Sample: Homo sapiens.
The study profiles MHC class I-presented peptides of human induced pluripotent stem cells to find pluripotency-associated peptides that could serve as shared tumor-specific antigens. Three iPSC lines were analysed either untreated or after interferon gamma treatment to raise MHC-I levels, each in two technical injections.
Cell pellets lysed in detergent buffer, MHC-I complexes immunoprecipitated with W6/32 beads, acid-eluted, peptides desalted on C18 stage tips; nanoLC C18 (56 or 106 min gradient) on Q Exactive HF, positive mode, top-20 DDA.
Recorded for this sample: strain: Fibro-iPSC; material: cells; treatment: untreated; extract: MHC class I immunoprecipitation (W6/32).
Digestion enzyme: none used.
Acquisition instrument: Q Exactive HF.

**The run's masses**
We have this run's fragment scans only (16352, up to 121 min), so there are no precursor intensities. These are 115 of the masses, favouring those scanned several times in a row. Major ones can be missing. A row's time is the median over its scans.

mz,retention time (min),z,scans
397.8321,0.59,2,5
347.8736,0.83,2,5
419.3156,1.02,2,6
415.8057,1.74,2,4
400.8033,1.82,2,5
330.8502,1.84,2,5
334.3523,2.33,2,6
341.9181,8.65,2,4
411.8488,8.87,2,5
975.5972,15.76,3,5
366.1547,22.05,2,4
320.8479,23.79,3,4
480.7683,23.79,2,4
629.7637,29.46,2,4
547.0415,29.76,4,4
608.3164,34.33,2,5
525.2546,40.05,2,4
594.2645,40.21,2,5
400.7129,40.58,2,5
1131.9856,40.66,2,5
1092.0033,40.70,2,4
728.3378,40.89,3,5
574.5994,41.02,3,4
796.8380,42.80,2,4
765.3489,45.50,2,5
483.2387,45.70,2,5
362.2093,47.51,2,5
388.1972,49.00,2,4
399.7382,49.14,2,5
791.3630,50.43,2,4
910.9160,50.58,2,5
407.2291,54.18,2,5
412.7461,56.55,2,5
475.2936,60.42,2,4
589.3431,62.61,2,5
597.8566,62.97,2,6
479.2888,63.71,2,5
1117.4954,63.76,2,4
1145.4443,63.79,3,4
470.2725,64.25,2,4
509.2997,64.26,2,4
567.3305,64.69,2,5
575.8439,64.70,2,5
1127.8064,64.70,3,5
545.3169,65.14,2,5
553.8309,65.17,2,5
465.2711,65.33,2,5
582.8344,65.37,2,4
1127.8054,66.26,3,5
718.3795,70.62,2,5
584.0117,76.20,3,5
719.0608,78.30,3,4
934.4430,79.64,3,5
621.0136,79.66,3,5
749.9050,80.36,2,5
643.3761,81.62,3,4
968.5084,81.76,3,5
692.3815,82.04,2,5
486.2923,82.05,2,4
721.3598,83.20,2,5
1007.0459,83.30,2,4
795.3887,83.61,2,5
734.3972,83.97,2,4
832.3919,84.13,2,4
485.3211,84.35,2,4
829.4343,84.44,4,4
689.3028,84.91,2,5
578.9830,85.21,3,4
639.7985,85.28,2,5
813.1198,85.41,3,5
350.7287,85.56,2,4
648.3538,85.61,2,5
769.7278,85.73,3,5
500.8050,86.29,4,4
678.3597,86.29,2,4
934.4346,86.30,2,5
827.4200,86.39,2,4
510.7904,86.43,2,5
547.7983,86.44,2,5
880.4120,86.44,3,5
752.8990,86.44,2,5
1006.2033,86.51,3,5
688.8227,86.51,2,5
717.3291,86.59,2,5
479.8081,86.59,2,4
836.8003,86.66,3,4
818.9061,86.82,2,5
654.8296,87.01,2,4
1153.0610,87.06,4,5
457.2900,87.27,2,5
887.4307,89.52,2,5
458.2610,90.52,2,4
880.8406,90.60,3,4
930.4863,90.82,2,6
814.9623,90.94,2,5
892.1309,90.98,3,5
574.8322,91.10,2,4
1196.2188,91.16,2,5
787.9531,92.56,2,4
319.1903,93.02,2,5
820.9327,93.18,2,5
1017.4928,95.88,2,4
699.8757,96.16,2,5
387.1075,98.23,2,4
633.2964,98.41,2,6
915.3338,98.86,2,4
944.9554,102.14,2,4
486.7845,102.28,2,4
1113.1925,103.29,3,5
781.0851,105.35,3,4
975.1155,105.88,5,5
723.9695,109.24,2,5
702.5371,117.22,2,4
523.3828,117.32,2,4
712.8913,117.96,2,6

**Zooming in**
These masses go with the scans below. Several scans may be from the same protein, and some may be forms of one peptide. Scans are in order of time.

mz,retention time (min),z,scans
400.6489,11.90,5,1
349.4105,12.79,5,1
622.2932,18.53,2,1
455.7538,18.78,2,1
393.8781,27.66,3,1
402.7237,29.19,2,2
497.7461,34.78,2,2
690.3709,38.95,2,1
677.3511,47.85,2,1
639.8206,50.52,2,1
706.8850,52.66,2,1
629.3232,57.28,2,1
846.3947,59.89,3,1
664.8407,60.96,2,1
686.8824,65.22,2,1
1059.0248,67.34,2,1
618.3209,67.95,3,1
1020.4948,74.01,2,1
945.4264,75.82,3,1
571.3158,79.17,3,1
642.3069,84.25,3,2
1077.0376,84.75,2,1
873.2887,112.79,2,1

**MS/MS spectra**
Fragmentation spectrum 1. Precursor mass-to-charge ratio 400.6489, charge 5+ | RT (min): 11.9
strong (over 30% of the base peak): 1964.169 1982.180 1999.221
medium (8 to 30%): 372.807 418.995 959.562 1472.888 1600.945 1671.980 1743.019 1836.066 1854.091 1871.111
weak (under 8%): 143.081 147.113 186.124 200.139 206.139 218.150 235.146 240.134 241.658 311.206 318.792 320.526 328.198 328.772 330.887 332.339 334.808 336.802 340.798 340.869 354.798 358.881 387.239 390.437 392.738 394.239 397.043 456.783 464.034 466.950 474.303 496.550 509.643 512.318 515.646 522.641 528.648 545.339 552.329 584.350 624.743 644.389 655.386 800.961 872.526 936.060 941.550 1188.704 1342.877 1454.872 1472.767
Proposed peptide: KKAAGAGKVTKSAQKAQKAK, probability 0.99
Source protein: Elongation factor 1-alpha 1 (EEF1A1, P68104) (or a close relative)
What each peak is: y1 (147.113), y2 (218.150), y4 (474.303), y5 (545.339), y8 (872.526), y9 (959.562), y9^3 (320.526), y11 (1188.704), y12^2 (644.389), y14 (1472.888), y16 (1600.945), y17 (1671.980), y18 (1743.019), y19 (1871.111), y19^2 (936.060), b4^2 (200.139), b7 (584.350), b10^2 (456.783), b15 (1454.872), y7-NH3^2 (392.738), y9-H2O (941.550), y19-NH3 (1854.091), b3-NH3 (311.206), b11-NH3^2 (512.318), b14-NH3^2 (655.386), b19-NH3 (1836.066), precursor-H2O^5 (397.043), precursor (1999.221), internal-AQK (328.198)

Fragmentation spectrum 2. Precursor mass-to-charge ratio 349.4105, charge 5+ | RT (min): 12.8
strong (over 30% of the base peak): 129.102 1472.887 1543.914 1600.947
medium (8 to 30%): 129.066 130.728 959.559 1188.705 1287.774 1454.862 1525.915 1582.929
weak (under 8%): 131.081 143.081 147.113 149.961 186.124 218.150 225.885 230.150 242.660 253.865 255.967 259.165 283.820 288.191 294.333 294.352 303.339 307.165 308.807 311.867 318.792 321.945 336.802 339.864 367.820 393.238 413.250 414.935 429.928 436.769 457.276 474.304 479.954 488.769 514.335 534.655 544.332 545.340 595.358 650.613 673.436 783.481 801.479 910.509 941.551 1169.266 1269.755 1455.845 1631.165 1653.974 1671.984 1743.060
Against scan 1, this peptide measures about 256.19 Da lighter. Recurring here: scan 1's y2, y4, y5, y9, y11, y14, y16 and y17.
Proposed peptide: AAGAGKVTKSAQKAQKAK, probability 0.99
Source protein: Elongation factor 1-alpha 1 (EEF1A1, P68104) (or a close relative)
What each peak is: y1 (147.113), y2 (218.150), y4 (474.304), y5 (545.340), y6 (673.436), y8^2 (436.769), y9 (959.559), y10^2 (544.332), y11 (1188.705), y12 (1287.774), y12^3 (429.928), y14 (1472.887), y15 (1543.914), y16 (1600.947), y17 (1671.984), b2 (143.081), y1-H2O (129.102), y4-NH3 (457.276), y9-H2O (941.551), y12-H2O (1269.755), y15-H2O (1525.915), y16-H2O (1582.929), y17-H2O (1653.974), internal-AG (129.066), internal-GK (186.124), internal-TK (230.150)

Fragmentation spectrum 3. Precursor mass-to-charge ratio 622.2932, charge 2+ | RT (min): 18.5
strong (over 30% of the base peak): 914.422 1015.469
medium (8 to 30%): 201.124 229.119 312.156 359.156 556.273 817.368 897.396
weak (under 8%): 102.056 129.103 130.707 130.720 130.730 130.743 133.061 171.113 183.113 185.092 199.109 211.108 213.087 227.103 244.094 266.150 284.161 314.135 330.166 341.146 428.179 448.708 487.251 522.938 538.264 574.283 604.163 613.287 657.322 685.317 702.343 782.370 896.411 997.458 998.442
Proposed peptide: EVTPDQSKPEN, probability 0.99
Source protein: Protein Mis18-beta (OIP5, O43482)
What each peak is: y1 (133.061), y3 (359.156), y4 (487.251), y5 (574.283), y6 (702.343), y7 (817.368), y8 (914.422), y9 (1015.469), b2 (229.119), b3 (330.166), b10^2 (556.273), y2-H2O (244.094), y3-H2O (341.146), y6-NH3 (685.317), y8-H2O (896.411), y8-NH3 (897.396), y8-H2O^2 (448.708), y9-H2O (997.458), y9-NH3 (998.442), b2-H2O (211.108), b3-H2O (312.156), a1 (102.056), a2 (201.124), precursor-H2O^2 (613.287), internal-TP-CO (171.113), internal-PD-CO (185.092), internal-TP (199.109), internal-PD (213.087), internal-PE (227.103), internal-TPD (314.135), internal-PDQS (428.179)

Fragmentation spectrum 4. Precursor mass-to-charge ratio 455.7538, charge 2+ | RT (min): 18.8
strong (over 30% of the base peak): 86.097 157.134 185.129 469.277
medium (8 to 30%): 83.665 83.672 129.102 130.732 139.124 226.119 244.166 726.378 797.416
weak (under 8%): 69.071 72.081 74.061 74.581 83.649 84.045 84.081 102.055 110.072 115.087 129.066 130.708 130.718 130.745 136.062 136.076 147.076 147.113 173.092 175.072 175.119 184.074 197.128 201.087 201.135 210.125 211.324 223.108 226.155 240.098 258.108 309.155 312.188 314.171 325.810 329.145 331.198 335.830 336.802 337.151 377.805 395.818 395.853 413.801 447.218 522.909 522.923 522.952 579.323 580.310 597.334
Proposed peptide: IAEQPQPK, probability 0.99
Source protein: CDC42 small effector protein 2 (CDC42SE2, Q9NRR3)
What each peak is: y1 (147.113), y2 (244.166), y4 (469.277), y5 (597.334), y6 (726.378), y7 (797.416), b2 (185.129), b3 (314.171), y1-H2O (129.102), y2-H2O (226.155), y5-NH3 (580.310), a2 (157.134), internal-AE-CO (173.092), internal-AE (201.087), internal-QP (226.119), internal-EQ-H2O (240.098), internal-EQ (258.108), internal-AEQ (329.145), imm. E-H2O (84.045), imm. K-NH3 (84.081), imm. L/I (86.097), imm. E (102.055)

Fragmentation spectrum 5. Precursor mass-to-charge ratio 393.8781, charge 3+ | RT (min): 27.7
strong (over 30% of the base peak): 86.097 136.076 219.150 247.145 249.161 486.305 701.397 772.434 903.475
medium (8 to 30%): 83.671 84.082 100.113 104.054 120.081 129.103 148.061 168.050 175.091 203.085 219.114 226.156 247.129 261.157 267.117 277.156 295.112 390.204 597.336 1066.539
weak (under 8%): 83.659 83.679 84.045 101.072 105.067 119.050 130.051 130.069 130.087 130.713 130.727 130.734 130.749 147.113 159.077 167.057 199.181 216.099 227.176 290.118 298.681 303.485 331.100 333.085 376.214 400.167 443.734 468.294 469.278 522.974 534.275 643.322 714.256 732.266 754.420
Proposed peptide: LYMASQPKNK, probability 0.99
Source protein: Cytochrome c oxidase subunit 7A2-like, mitochondrial (COX7A2L, O14548)
What each peak is: y1 (147.113), y2 (261.157), y4 (486.305), y6 (701.397), y7 (772.434), y8 (903.475), y9 (1066.539), b2 (277.156), y1-H2O (129.103), y1-NH3 (130.087), y4-H2O (468.294), y4-NH3 (469.278), y5-NH3 (597.336), y7-H2O (754.420), a2 (249.161), internal-AS (159.077), internal-MA-CO (175.091), internal-MA (203.085), internal-SQ (216.099), internal-PK (226.156), internal-YM-CO (267.117), internal-MAS (290.118), internal-YM (295.112), imm. Q-NH3 (84.045), imm. K-NH3 (84.082), imm. L/I (86.097), imm. Q (101.072), imm. M (104.054), imm. Y (136.076)

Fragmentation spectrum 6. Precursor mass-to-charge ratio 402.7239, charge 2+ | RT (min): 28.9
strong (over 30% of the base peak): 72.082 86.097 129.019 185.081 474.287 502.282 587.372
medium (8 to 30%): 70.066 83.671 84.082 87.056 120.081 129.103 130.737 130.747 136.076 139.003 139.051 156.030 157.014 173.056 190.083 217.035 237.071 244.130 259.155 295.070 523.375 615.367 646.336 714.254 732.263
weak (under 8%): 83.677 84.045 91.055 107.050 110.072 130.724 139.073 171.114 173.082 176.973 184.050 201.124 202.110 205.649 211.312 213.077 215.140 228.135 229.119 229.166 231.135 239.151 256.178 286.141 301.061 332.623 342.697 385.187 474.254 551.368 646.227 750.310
Proposed peptide: not identified

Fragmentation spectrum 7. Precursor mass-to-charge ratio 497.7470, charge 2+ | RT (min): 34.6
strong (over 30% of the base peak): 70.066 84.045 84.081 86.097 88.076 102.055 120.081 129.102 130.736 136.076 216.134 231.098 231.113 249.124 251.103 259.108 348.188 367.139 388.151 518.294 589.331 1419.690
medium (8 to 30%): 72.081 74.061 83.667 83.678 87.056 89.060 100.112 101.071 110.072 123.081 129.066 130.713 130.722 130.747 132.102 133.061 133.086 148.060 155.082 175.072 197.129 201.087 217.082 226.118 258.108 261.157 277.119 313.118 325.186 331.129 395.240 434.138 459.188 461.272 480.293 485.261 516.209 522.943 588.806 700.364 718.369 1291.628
Proposed peptide: EFEAGISKN, probability 0.99
Source protein: Elongation factor 1-alpha 1 (EEF1A1, P68104) (or a close relative)
What each peak is: y1 (133.061), y2 (261.157), y3 (348.188), y4 (461.272), y5 (518.294), y6 (589.331), y7 (718.369), b2 (277.119), y7-H2O (700.364), b2-H2O (259.108), b3-H2O (388.151), b4-H2O (459.188), b5-H2O (516.209), a1 (102.055), a2 (249.124), internal-EAG (258.108), imm. E-H2O (84.045), imm. K-NH3 (84.081), imm. L/I (86.097), imm. N (87.056), imm. F (120.081)

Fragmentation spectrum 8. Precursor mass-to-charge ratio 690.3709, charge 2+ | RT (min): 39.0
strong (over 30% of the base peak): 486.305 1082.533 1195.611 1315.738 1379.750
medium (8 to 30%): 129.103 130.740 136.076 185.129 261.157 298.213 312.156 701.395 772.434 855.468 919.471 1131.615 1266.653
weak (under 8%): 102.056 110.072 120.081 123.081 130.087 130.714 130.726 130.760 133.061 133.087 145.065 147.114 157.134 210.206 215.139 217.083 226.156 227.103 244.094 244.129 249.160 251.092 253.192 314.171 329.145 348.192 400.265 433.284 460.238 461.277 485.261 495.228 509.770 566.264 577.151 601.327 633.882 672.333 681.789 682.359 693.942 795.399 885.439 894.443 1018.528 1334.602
Relative to scan 5, the neutral mass is about 200.11 Da heavier. The peaks in common include that scan's y1, y2, y4, y6 and y7. Moved by the same mass: scan 5's y9 to 1266.653 (y11 here).
Proposed peptide: IALYM(ox)ASQPKNK, probability 0.99
Source protein: Cytochrome c oxidase subunit 7A2-like, mitochondrial (COX7A2L, O14548)
What each peak is: y1 (147.114), y2 (261.157), y4 (486.305), y6 (701.395), y7 (772.434), y8 (919.471), y8^2 (460.238), y9 (1082.533), y10 (1195.611), y11 (1266.653), b2 (185.129), b3 (298.213), b4 (461.277), b8 (894.443), y1-H2O (129.103), y1-NH3 (130.087), y2-NH3 (244.129), y8-CH4SO (855.468), y9-CH4SO (1018.528), y10-CH4SO (1131.615), a2 (157.134), a4 (433.284), internal-PK (226.156), internal-ALY (348.192), internal-ALYM(ox) (495.228), imm. Y (136.076)

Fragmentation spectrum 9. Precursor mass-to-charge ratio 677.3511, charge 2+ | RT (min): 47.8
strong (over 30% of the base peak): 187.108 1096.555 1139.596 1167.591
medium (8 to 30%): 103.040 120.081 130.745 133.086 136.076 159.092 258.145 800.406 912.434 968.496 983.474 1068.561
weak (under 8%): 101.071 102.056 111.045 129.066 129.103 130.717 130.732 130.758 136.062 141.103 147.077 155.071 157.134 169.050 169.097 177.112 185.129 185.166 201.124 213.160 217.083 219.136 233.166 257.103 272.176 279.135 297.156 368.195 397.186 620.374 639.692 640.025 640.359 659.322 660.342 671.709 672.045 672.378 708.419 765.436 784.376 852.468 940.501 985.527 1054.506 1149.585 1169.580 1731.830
Proposed peptide: IAWGRESPAQAPA, probability 0.99
Source protein: DDRGK domain-containing protein 1 (DDRGK1, Q96HY6)
What each peak is: y2 (187.108), y3 (258.145), y11 (1169.580), b2 (185.129), b7 (800.406), b9 (968.496), b10 (1096.555), b11 (1167.591), y2-H2O (169.097), y4-H2O (368.195), b11-H2O (1149.585), a2 (157.134), a9 (940.501), a10 (1068.561), a11 (1139.596), internal-ES (217.083), internal-PAQ (297.156), imm. Q (101.071), imm. E (102.056), imm. W (159.092)

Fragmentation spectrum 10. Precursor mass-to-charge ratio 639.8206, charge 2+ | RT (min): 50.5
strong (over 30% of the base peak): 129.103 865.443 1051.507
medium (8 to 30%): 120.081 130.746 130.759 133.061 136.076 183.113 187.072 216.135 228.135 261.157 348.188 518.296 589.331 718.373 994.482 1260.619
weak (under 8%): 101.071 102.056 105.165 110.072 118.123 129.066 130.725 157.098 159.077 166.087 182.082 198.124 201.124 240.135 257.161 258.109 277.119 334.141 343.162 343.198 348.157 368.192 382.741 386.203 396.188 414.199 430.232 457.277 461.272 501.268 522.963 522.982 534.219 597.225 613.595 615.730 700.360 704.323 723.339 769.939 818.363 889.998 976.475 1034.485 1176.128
Against scan 7, the neutral mass is about 284.15 Da heavier. The peaks in common include scan 7's y1, y2, y3, y4, y5, y6 and y7.
Proposed peptide: AGVGEFEAGISKN, probability 0.99
Source protein: Elongation factor 1-alpha 1 (EEF1A1, P68104) (or a close relative)
What each peak is: y1 (133.061), y2 (261.157), y3 (348.188), y4 (461.272), y5 (518.296), y6 (589.331), y7 (718.373), y8 (865.443), y9 (994.482), y10 (1051.507), b2 (129.066), b3 (228.135), b5 (414.199), b9 (818.363), y5-NH3 (501.268), y7-H2O (700.360), y9-H2O (976.475), y10-NH3 (1034.485), b5-H2O (396.188), a2 (101.071), a5 (386.203), internal-GV-CO (129.103), internal-GV (157.098), internal-GE-CO (159.077), internal-IS-H2O (183.113), internal-GE (187.072), internal-SK-H2O (198.124), internal-IS (201.124), internal-SK (216.135), internal-EAG (258.109), internal-EF (277.119), internal-GEF (334.141), internal-GVGE (343.162), internal-FEA (348.157), imm. E (102.056), imm. F (120.081)

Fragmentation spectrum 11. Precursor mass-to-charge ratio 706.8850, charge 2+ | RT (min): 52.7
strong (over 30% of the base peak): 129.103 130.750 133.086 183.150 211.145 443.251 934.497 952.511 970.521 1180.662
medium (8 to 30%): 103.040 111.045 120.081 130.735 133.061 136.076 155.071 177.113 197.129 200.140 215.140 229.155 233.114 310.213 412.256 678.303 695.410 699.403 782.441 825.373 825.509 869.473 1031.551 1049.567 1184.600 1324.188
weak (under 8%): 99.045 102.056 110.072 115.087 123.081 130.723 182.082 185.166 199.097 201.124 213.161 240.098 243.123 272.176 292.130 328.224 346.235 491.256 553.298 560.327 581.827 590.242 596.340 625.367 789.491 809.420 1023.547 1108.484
Proposed peptide: GDVKPVVSSTPLVD, probability 0.90
Source protein: Transcription initiation factor TFIID subunit 10 (TAF10, Q12962)
What each peak is: y2 (233.114), y4 (443.251), b6 (596.340), b7 (695.410), b8 (782.441), b9 (869.473), b10 (970.521), b12 (1180.662), b10-H2O (952.511), b11-H2O (1049.567), b12-H2O^2 (581.827), internal-PLV (310.213)
Looks chimeric with: FRQMDFPGESSN (2+, m/z 707.81): y1 (133.061), y6 (590.242), b5 (678.303), b6 (825.373), b9 (1108.484)

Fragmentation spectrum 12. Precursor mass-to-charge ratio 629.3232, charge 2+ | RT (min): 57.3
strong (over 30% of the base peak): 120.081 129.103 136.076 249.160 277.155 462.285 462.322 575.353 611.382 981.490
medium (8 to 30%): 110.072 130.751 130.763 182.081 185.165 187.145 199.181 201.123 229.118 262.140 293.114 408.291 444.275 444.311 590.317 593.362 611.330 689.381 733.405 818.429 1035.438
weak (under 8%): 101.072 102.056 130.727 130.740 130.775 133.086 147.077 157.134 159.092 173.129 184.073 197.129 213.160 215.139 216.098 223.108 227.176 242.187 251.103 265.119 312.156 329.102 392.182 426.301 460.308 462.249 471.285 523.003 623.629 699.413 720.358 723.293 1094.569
Proposed peptide: YLYEVSQLKD, probability 0.99
Source protein: Cytosolic non-specific dipeptidase (CNDP2, Q96KP4)
What each peak is: y2 (262.140), y5 (590.317), y6 (689.381), y7 (818.429), y8 (981.490), y9 (1094.569), b2 (277.155), a2 (249.160), internal-YEV (392.182), imm. Q (101.072), imm. E (102.056), imm. Y (136.076)

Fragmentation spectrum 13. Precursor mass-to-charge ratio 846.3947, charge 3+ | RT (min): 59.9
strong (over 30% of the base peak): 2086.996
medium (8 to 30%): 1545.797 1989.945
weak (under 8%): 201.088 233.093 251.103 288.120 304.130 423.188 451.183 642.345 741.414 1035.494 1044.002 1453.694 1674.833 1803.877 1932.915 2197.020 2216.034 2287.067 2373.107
Proposed peptide: YSAEPGEEEPAWVQTERQQFR, probability 0.90
Source protein: Reticulocalbin-3 (RCN3, Q96D15)
What each peak is: y12 (1545.797), y13 (1674.833), y14 (1803.877), y15 (1932.915), y16 (1989.945), y17 (2086.996), y17^2 (1044.002), y18 (2216.034), y19 (2287.067), b2 (251.103), b4 (451.183), y17-NH3^2 (1035.494), b2-H2O (233.093), b3-H2O (304.130), a4 (423.188), internal-AE (201.088), internal-SAE (288.120)

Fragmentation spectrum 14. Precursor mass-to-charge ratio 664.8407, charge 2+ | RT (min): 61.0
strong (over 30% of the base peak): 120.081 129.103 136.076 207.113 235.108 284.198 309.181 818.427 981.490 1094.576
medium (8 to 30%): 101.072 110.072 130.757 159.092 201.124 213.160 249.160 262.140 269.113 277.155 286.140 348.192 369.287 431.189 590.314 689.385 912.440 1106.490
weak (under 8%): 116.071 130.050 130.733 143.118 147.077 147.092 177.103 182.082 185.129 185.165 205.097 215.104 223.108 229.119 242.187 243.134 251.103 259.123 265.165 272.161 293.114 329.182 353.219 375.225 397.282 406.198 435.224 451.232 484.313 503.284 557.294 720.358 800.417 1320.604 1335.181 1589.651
Compared with scan 12, this peptide measures about 71.03 Da heavier. Shared peaks include scan 12's y2, y5, y6, y7, y8 and y9. Shifted by that mass: scan 12's b2 to 348.192 (b3 here).
Proposed peptide: AYLYEVSQLKD, probability 0.99
Source protein: Cytosolic non-specific dipeptidase (CNDP2, Q96KP4)
What each peak is: y2 (262.140), y3 (375.225), y4 (503.284), y5 (590.314), y6 (689.385), y7 (818.427), y8 (981.490), y9 (1094.576), b2 (235.108), b3 (348.192), y7-H2O (800.417), a2 (207.113), internal-EV-CO (201.124), internal-EV (229.119), internal-LK (242.187), internal-YL-CO (249.160), internal-YL (277.155), internal-YE (293.114), internal-SQL (329.182), internal-LYE (406.198), imm. Q (101.072), imm. Y (136.076)

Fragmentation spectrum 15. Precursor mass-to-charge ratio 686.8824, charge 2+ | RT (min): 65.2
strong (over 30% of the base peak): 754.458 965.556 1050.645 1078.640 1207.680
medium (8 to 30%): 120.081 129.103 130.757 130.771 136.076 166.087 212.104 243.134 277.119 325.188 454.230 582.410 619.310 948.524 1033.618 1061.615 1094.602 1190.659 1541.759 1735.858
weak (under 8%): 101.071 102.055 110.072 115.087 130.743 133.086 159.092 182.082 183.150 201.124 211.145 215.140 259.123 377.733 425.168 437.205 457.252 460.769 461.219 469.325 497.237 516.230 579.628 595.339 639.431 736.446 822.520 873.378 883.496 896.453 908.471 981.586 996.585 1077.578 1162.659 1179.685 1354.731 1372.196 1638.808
Proposed peptide: ARKLIGDPNLEF, probability 0.99
Source protein: GTP-binding nuclear protein Ran (RAN, P62826)
What each peak is: y1 (166.087), y5 (619.310), b4 (469.325), b5 (582.410), b6 (639.431), b7 (754.458), b7^2 (377.733), b9 (965.556), b10 (1078.640), b11 (1207.680), y2-H2O (277.119), b7-H2O (736.446), b9-NH3 (948.524), b10-NH3 (1061.615), b11-NH3 (1190.659), b11-H2O^2 (595.339), a10 (1050.645), a11 (1179.685), internal-PN (212.104), internal-LE-CO (215.140), internal-LE (243.134), internal-PNL (325.188), internal-PNLE (454.230), imm. E (102.055), imm. F (120.081)

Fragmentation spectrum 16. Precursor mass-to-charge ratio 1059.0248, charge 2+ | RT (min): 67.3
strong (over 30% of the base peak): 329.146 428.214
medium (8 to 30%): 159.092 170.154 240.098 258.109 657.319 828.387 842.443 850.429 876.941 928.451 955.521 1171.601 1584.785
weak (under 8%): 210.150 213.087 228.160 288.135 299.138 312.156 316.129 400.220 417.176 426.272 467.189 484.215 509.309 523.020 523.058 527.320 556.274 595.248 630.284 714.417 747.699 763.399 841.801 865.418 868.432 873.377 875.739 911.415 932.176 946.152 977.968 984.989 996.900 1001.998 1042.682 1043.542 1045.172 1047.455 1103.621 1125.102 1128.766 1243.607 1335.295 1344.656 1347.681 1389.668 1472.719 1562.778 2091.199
Proposed peptide: (ac)-SQAVQTNGTQPLSKTWELS, probability 0.90
Source protein: E3 ubiquitin-protein ligase RING2 (RNF2, Q99496)
What each peak is: y6 (763.399), y7 (850.429), b2 (258.109), b3 (329.146), b4 (428.214), b5 (556.274), b6 (657.319), b8 (828.387), y9-NH3 (1043.542), y10-NH3 (1171.601), b2-H2O (240.098), b9-H2O (911.415), b16-NH3^2 (876.941), a4 (400.220), internal-TW (288.135), internal-WE (316.129), internal-TWE (417.176), internal-PLSK (426.272), internal-PLSKT (527.320), imm. W (159.092)

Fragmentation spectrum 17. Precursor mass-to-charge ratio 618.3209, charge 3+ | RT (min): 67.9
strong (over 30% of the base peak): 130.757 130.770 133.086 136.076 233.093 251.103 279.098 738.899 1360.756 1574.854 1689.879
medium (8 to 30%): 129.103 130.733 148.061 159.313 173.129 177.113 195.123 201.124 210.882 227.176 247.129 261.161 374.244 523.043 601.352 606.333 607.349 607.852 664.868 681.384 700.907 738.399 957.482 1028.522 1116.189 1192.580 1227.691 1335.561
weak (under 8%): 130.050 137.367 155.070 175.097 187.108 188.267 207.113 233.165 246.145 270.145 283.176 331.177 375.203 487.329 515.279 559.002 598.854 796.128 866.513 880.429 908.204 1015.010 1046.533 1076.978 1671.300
Proposed peptide: YDVDFPRNLAKSVTVE, probability 0.90
Source protein: Glutamine--fructose-6-phosphate aminotransferase [isomerizing] 2 (GFPT2, O94808) (or a close relative)
What each peak is: y1 (148.061), y2 (247.129), y11^2 (607.349), y12 (1360.756), y13^2 (738.399), y14 (1574.854), y15 (1689.879), b2 (279.098), y1-H2O (130.050), a2 (251.103), imm. Y (136.076)

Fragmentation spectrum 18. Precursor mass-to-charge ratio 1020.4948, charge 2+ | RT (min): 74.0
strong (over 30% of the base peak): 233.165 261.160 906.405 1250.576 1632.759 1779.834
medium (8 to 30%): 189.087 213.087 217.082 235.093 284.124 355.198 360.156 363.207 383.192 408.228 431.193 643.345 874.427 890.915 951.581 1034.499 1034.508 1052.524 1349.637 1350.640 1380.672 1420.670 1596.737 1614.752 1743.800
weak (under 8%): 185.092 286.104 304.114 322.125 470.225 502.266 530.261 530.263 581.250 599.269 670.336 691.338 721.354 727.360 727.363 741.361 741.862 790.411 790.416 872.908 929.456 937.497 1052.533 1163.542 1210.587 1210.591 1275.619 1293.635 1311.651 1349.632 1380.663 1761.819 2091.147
Proposed peptide: FLFPDAVSEKPLDGTTSTD, probability 0.99
Source protein: Rab3 GTPase-activating protein catalytic subunit (RAB3GAP1, Q15042)
What each peak is: y2 (235.093), y3 (322.125), y9 (906.405), y10 (1034.499), y11 (1163.542), y12 (1250.576), y13 (1349.637), y14 (1420.670), y16 (1632.759), y17 (1779.834), b2 (261.160), b3 (408.228), b6 (691.338), b7 (790.411), y2-H2O (217.082), y3-H2O (304.114), y16-H2O (1614.752), y17-H2O (1761.819), a2 (233.165), internal-PD-CO (185.092), internal-TS (189.087), internal-PD (213.087), internal-PDA (284.124), internal-EKP (355.198), internal-FPD (360.156), internal-PDAV (383.192), internal-FPDA (431.193), internal-PDAVS (470.225), internal-PDAVSE (599.269), y13 M+1 (1350.640)

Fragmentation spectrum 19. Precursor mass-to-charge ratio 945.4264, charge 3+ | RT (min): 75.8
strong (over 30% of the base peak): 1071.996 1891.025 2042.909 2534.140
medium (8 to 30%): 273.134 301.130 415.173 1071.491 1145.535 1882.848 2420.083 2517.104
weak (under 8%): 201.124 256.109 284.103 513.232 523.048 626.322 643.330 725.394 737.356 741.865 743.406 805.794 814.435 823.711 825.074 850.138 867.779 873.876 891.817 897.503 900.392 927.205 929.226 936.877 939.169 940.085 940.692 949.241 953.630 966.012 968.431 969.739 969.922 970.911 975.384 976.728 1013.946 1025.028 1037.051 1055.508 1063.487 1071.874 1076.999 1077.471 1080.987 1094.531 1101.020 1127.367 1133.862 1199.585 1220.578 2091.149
Proposed peptide: NWNMFVGSQATNYGEDLTRHHDEL, probability 0.60
Source protein: Reticulocalbin-3 (RCN3, Q96D15), if the peptide is right
What each peak is: y4 (513.232), y18 (2042.909), y19^2 (1071.491), y21 (2420.083), y22 (2534.140), b2 (301.130), b3 (415.173), y22-NH3 (2517.104), b2-NH3 (284.103), a2 (273.134)

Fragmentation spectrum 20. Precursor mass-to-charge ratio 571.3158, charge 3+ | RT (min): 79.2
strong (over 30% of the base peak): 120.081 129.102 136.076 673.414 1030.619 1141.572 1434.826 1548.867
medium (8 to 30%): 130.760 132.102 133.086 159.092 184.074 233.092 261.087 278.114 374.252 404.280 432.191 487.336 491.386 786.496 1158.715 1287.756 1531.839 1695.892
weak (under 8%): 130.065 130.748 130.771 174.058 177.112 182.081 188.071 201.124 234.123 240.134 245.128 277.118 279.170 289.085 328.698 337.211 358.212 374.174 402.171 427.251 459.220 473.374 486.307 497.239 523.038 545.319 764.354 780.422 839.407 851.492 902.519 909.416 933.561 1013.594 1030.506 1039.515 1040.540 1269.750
Proposed peptide: YNFEKPFLWLARK, probability 0.99
Source protein: GTP-binding nuclear protein Ran (RAN, P62826)
What each peak is: y3 (374.252), y4 (487.336), y5 (673.414), y5^2 (337.211), y6 (786.496), y7 (933.561), y8 (1030.619), y9 (1158.715), y10 (1287.756), y11 (1434.826), y12 (1548.867), b2 (278.114), y1-H2O (129.102), y5-NH3^2 (328.698), y8-NH3 (1013.594), y10-H2O (1269.750), y12-NH3 (1531.839), b2-NH3 (261.087), b7-NH3 (909.416), internal-PF (245.128), internal-FE (277.118), internal-PFL (358.212), internal-KPFL (486.307), imm. F (120.081), imm. Y (136.076), imm. W (159.092)

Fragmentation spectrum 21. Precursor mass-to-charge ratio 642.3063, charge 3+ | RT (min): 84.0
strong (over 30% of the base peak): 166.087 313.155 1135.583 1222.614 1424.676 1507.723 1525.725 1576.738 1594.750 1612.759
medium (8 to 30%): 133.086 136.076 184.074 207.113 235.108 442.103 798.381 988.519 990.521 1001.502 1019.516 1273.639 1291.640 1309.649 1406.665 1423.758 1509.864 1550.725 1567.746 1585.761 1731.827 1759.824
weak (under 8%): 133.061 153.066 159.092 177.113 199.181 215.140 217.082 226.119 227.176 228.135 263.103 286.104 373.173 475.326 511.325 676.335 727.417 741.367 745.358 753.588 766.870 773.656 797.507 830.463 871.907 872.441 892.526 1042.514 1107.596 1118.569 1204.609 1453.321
Proposed peptide: KEDFRLAGAFSSDTSFF, probability 0.99
Source protein: Rab3 GTPase-activating protein catalytic subunit (RAB3GAP1, Q15042)
What each peak is: y1 (166.087), y2 (313.155), b3 (373.173), b5 (676.335), b9 (988.519), b10 (1135.583), b11 (1222.614), b12 (1309.649), b13 (1424.676), b14 (1525.725), b15 (1612.759), b16 (1759.824), b10-NH3 (1118.569), b11-H2O (1204.609), b12-H2O (1291.640), b13-H2O (1406.665), b14-H2O (1507.723), b15-H2O (1594.750), b15-NH3^2 (798.381), b16-NH3^2 (871.907), a10 (1107.596), a16 (1731.827), internal-FS-CO (207.113), internal-DT (217.082), internal-FS (235.108), internal-DF (263.103)

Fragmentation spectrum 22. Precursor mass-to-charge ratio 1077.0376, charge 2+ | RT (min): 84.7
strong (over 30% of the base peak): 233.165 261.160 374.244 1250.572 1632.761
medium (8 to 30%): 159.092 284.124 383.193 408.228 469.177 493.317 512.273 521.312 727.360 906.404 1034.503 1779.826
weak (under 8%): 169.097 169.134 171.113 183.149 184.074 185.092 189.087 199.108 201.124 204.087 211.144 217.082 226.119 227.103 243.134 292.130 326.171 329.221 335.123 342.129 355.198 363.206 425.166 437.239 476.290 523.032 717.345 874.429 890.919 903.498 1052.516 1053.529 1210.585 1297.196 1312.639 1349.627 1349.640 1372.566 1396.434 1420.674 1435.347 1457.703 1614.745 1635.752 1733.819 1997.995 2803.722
Against scan 18, the neutral mass is about 113.09 Da heavier. Shared peaks include scan 18's y9, y10, y12, y13, y14, y16 and y17. Moved by the same mass: that scan's b2 to 374.244 (b3 here), b3 to 521.312 (b4 here), b7 to 903.498 (b8 here).
Proposed peptide: LFLFPDAVSEKPLDGTTSTD, probability 0.90
Source protein: Rab3 GTPase-activating protein catalytic subunit (RAB3GAP1, Q15042)
What each peak is: y9 (906.404), y10 (1034.503), y12 (1250.572), y13 (1349.640), y14 (1420.674), y16 (1632.761), y17 (1779.826), b2 (261.160), b3 (374.244), b4 (521.312), b8 (903.498), y2-H2O (217.082), y16-H2O (1614.745), a2 (233.165), a4 (493.317), internal-AV (171.113), internal-PL-CO (183.149), internal-TS (189.087), internal-PL (211.144), internal-PDA (284.124), internal-PLD (326.171), internal-EKP (355.198), internal-PDAV (383.193), internal-FLF (408.228)

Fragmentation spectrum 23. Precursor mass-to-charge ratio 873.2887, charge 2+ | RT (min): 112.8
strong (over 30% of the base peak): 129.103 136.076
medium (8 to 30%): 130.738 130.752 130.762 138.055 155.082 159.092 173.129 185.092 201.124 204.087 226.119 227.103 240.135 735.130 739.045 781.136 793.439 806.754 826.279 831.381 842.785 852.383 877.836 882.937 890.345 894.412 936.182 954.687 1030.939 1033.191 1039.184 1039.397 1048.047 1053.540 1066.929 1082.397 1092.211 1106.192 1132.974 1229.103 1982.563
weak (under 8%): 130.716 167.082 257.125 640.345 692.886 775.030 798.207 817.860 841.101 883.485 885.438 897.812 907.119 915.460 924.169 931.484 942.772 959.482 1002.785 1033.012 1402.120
Proposed peptide: unidentified

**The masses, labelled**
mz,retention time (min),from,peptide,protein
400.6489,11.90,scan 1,KKAAGAGKVTKSAQKAQKAK,EEF1A1 (or a close relative)
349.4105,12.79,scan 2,AAGAGKVTKSAQKAQKAK,EEF1A1 (or a close relative)
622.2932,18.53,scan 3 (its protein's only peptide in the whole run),EVTPDQSKPEN,OIP5 (rests on one peptide)
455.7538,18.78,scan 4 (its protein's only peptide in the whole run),IAEQPQPK,CDC42SE2 (rests on one peptide)
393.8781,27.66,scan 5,LYMASQPKNK,COX7A2L
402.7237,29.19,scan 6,not assigned,-
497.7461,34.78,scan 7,EFEAGISKN,EEF1A1 (or a close relative)
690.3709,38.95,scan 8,IALYM(ox)ASQPKNK,COX7A2L
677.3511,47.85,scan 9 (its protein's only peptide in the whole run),IAWGRESPAQAPA,DDRGK1 (rests on one peptide)
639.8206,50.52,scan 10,AGVGEFEAGISKN,EEF1A1 (or a close relative)
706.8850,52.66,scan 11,GDVKPVVSSTPLVD,TAF10
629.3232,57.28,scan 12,YLYEVSQLKD,CNDP2
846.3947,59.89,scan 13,YSAEPGEEEPAWVQTERQQFR,RCN3
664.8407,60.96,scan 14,AYLYEVSQLKD,CNDP2
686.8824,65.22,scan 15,ARKLIGDPNLEF,RAN
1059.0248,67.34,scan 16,(ac)-SQAVQTNGTQPLSKTWELS,RNF2
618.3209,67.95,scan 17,YDVDFPRNLAKSVTVE,GFPT2 (or a close relative)
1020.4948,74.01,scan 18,FLFPDAVSEKPLDGTTSTD,RAB3GAP1
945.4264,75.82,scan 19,NWNMFVGSQATNYGEDLTRHHDEL (uncertain),"RCN3, if the peptide is right"
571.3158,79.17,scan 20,YNFEKPFLWLARK,RAN
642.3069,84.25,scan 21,KEDFRLAGAFSSDTSFF,RAB3GAP1
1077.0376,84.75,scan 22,LFLFPDAVSEKPLDGTTSTD,RAB3GAP1
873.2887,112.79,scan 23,not assigned,-

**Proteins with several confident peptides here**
- Scans 1, 2, 7 and 10: 4 peptides of Elongation factor 1-alpha 1 (EEF1A1, P68104). These scans cover residues 118-130 and 443-462 of its 462 residues. Each could also come from a close relative.
- Scans 5 and 8: 2 peptides of Cytochrome c oxidase subunit 7A2-like, mitochondrial (COX7A2L, O14548). These scans cover residues 103-114 of its 114 residues.
- Scans 12 and 14: 2 peptides of Cytosolic non-specific dipeptidase (CNDP2, Q96KP4). These scans cover residues 465-475 of its 475 residues.
- Scans 15 and 20: 2 peptides of GTP-binding nuclear protein Ran (RAN, P62826). These scans cover residues 155-176 of its 216 residues.
- Scans 18, 21 and 22: 3 peptides of Rab3 GTPase-activating protein catalytic subunit (RAB3GAP1, Q15042). These scans cover residues 412-431 and 965-981 of its 981 residues.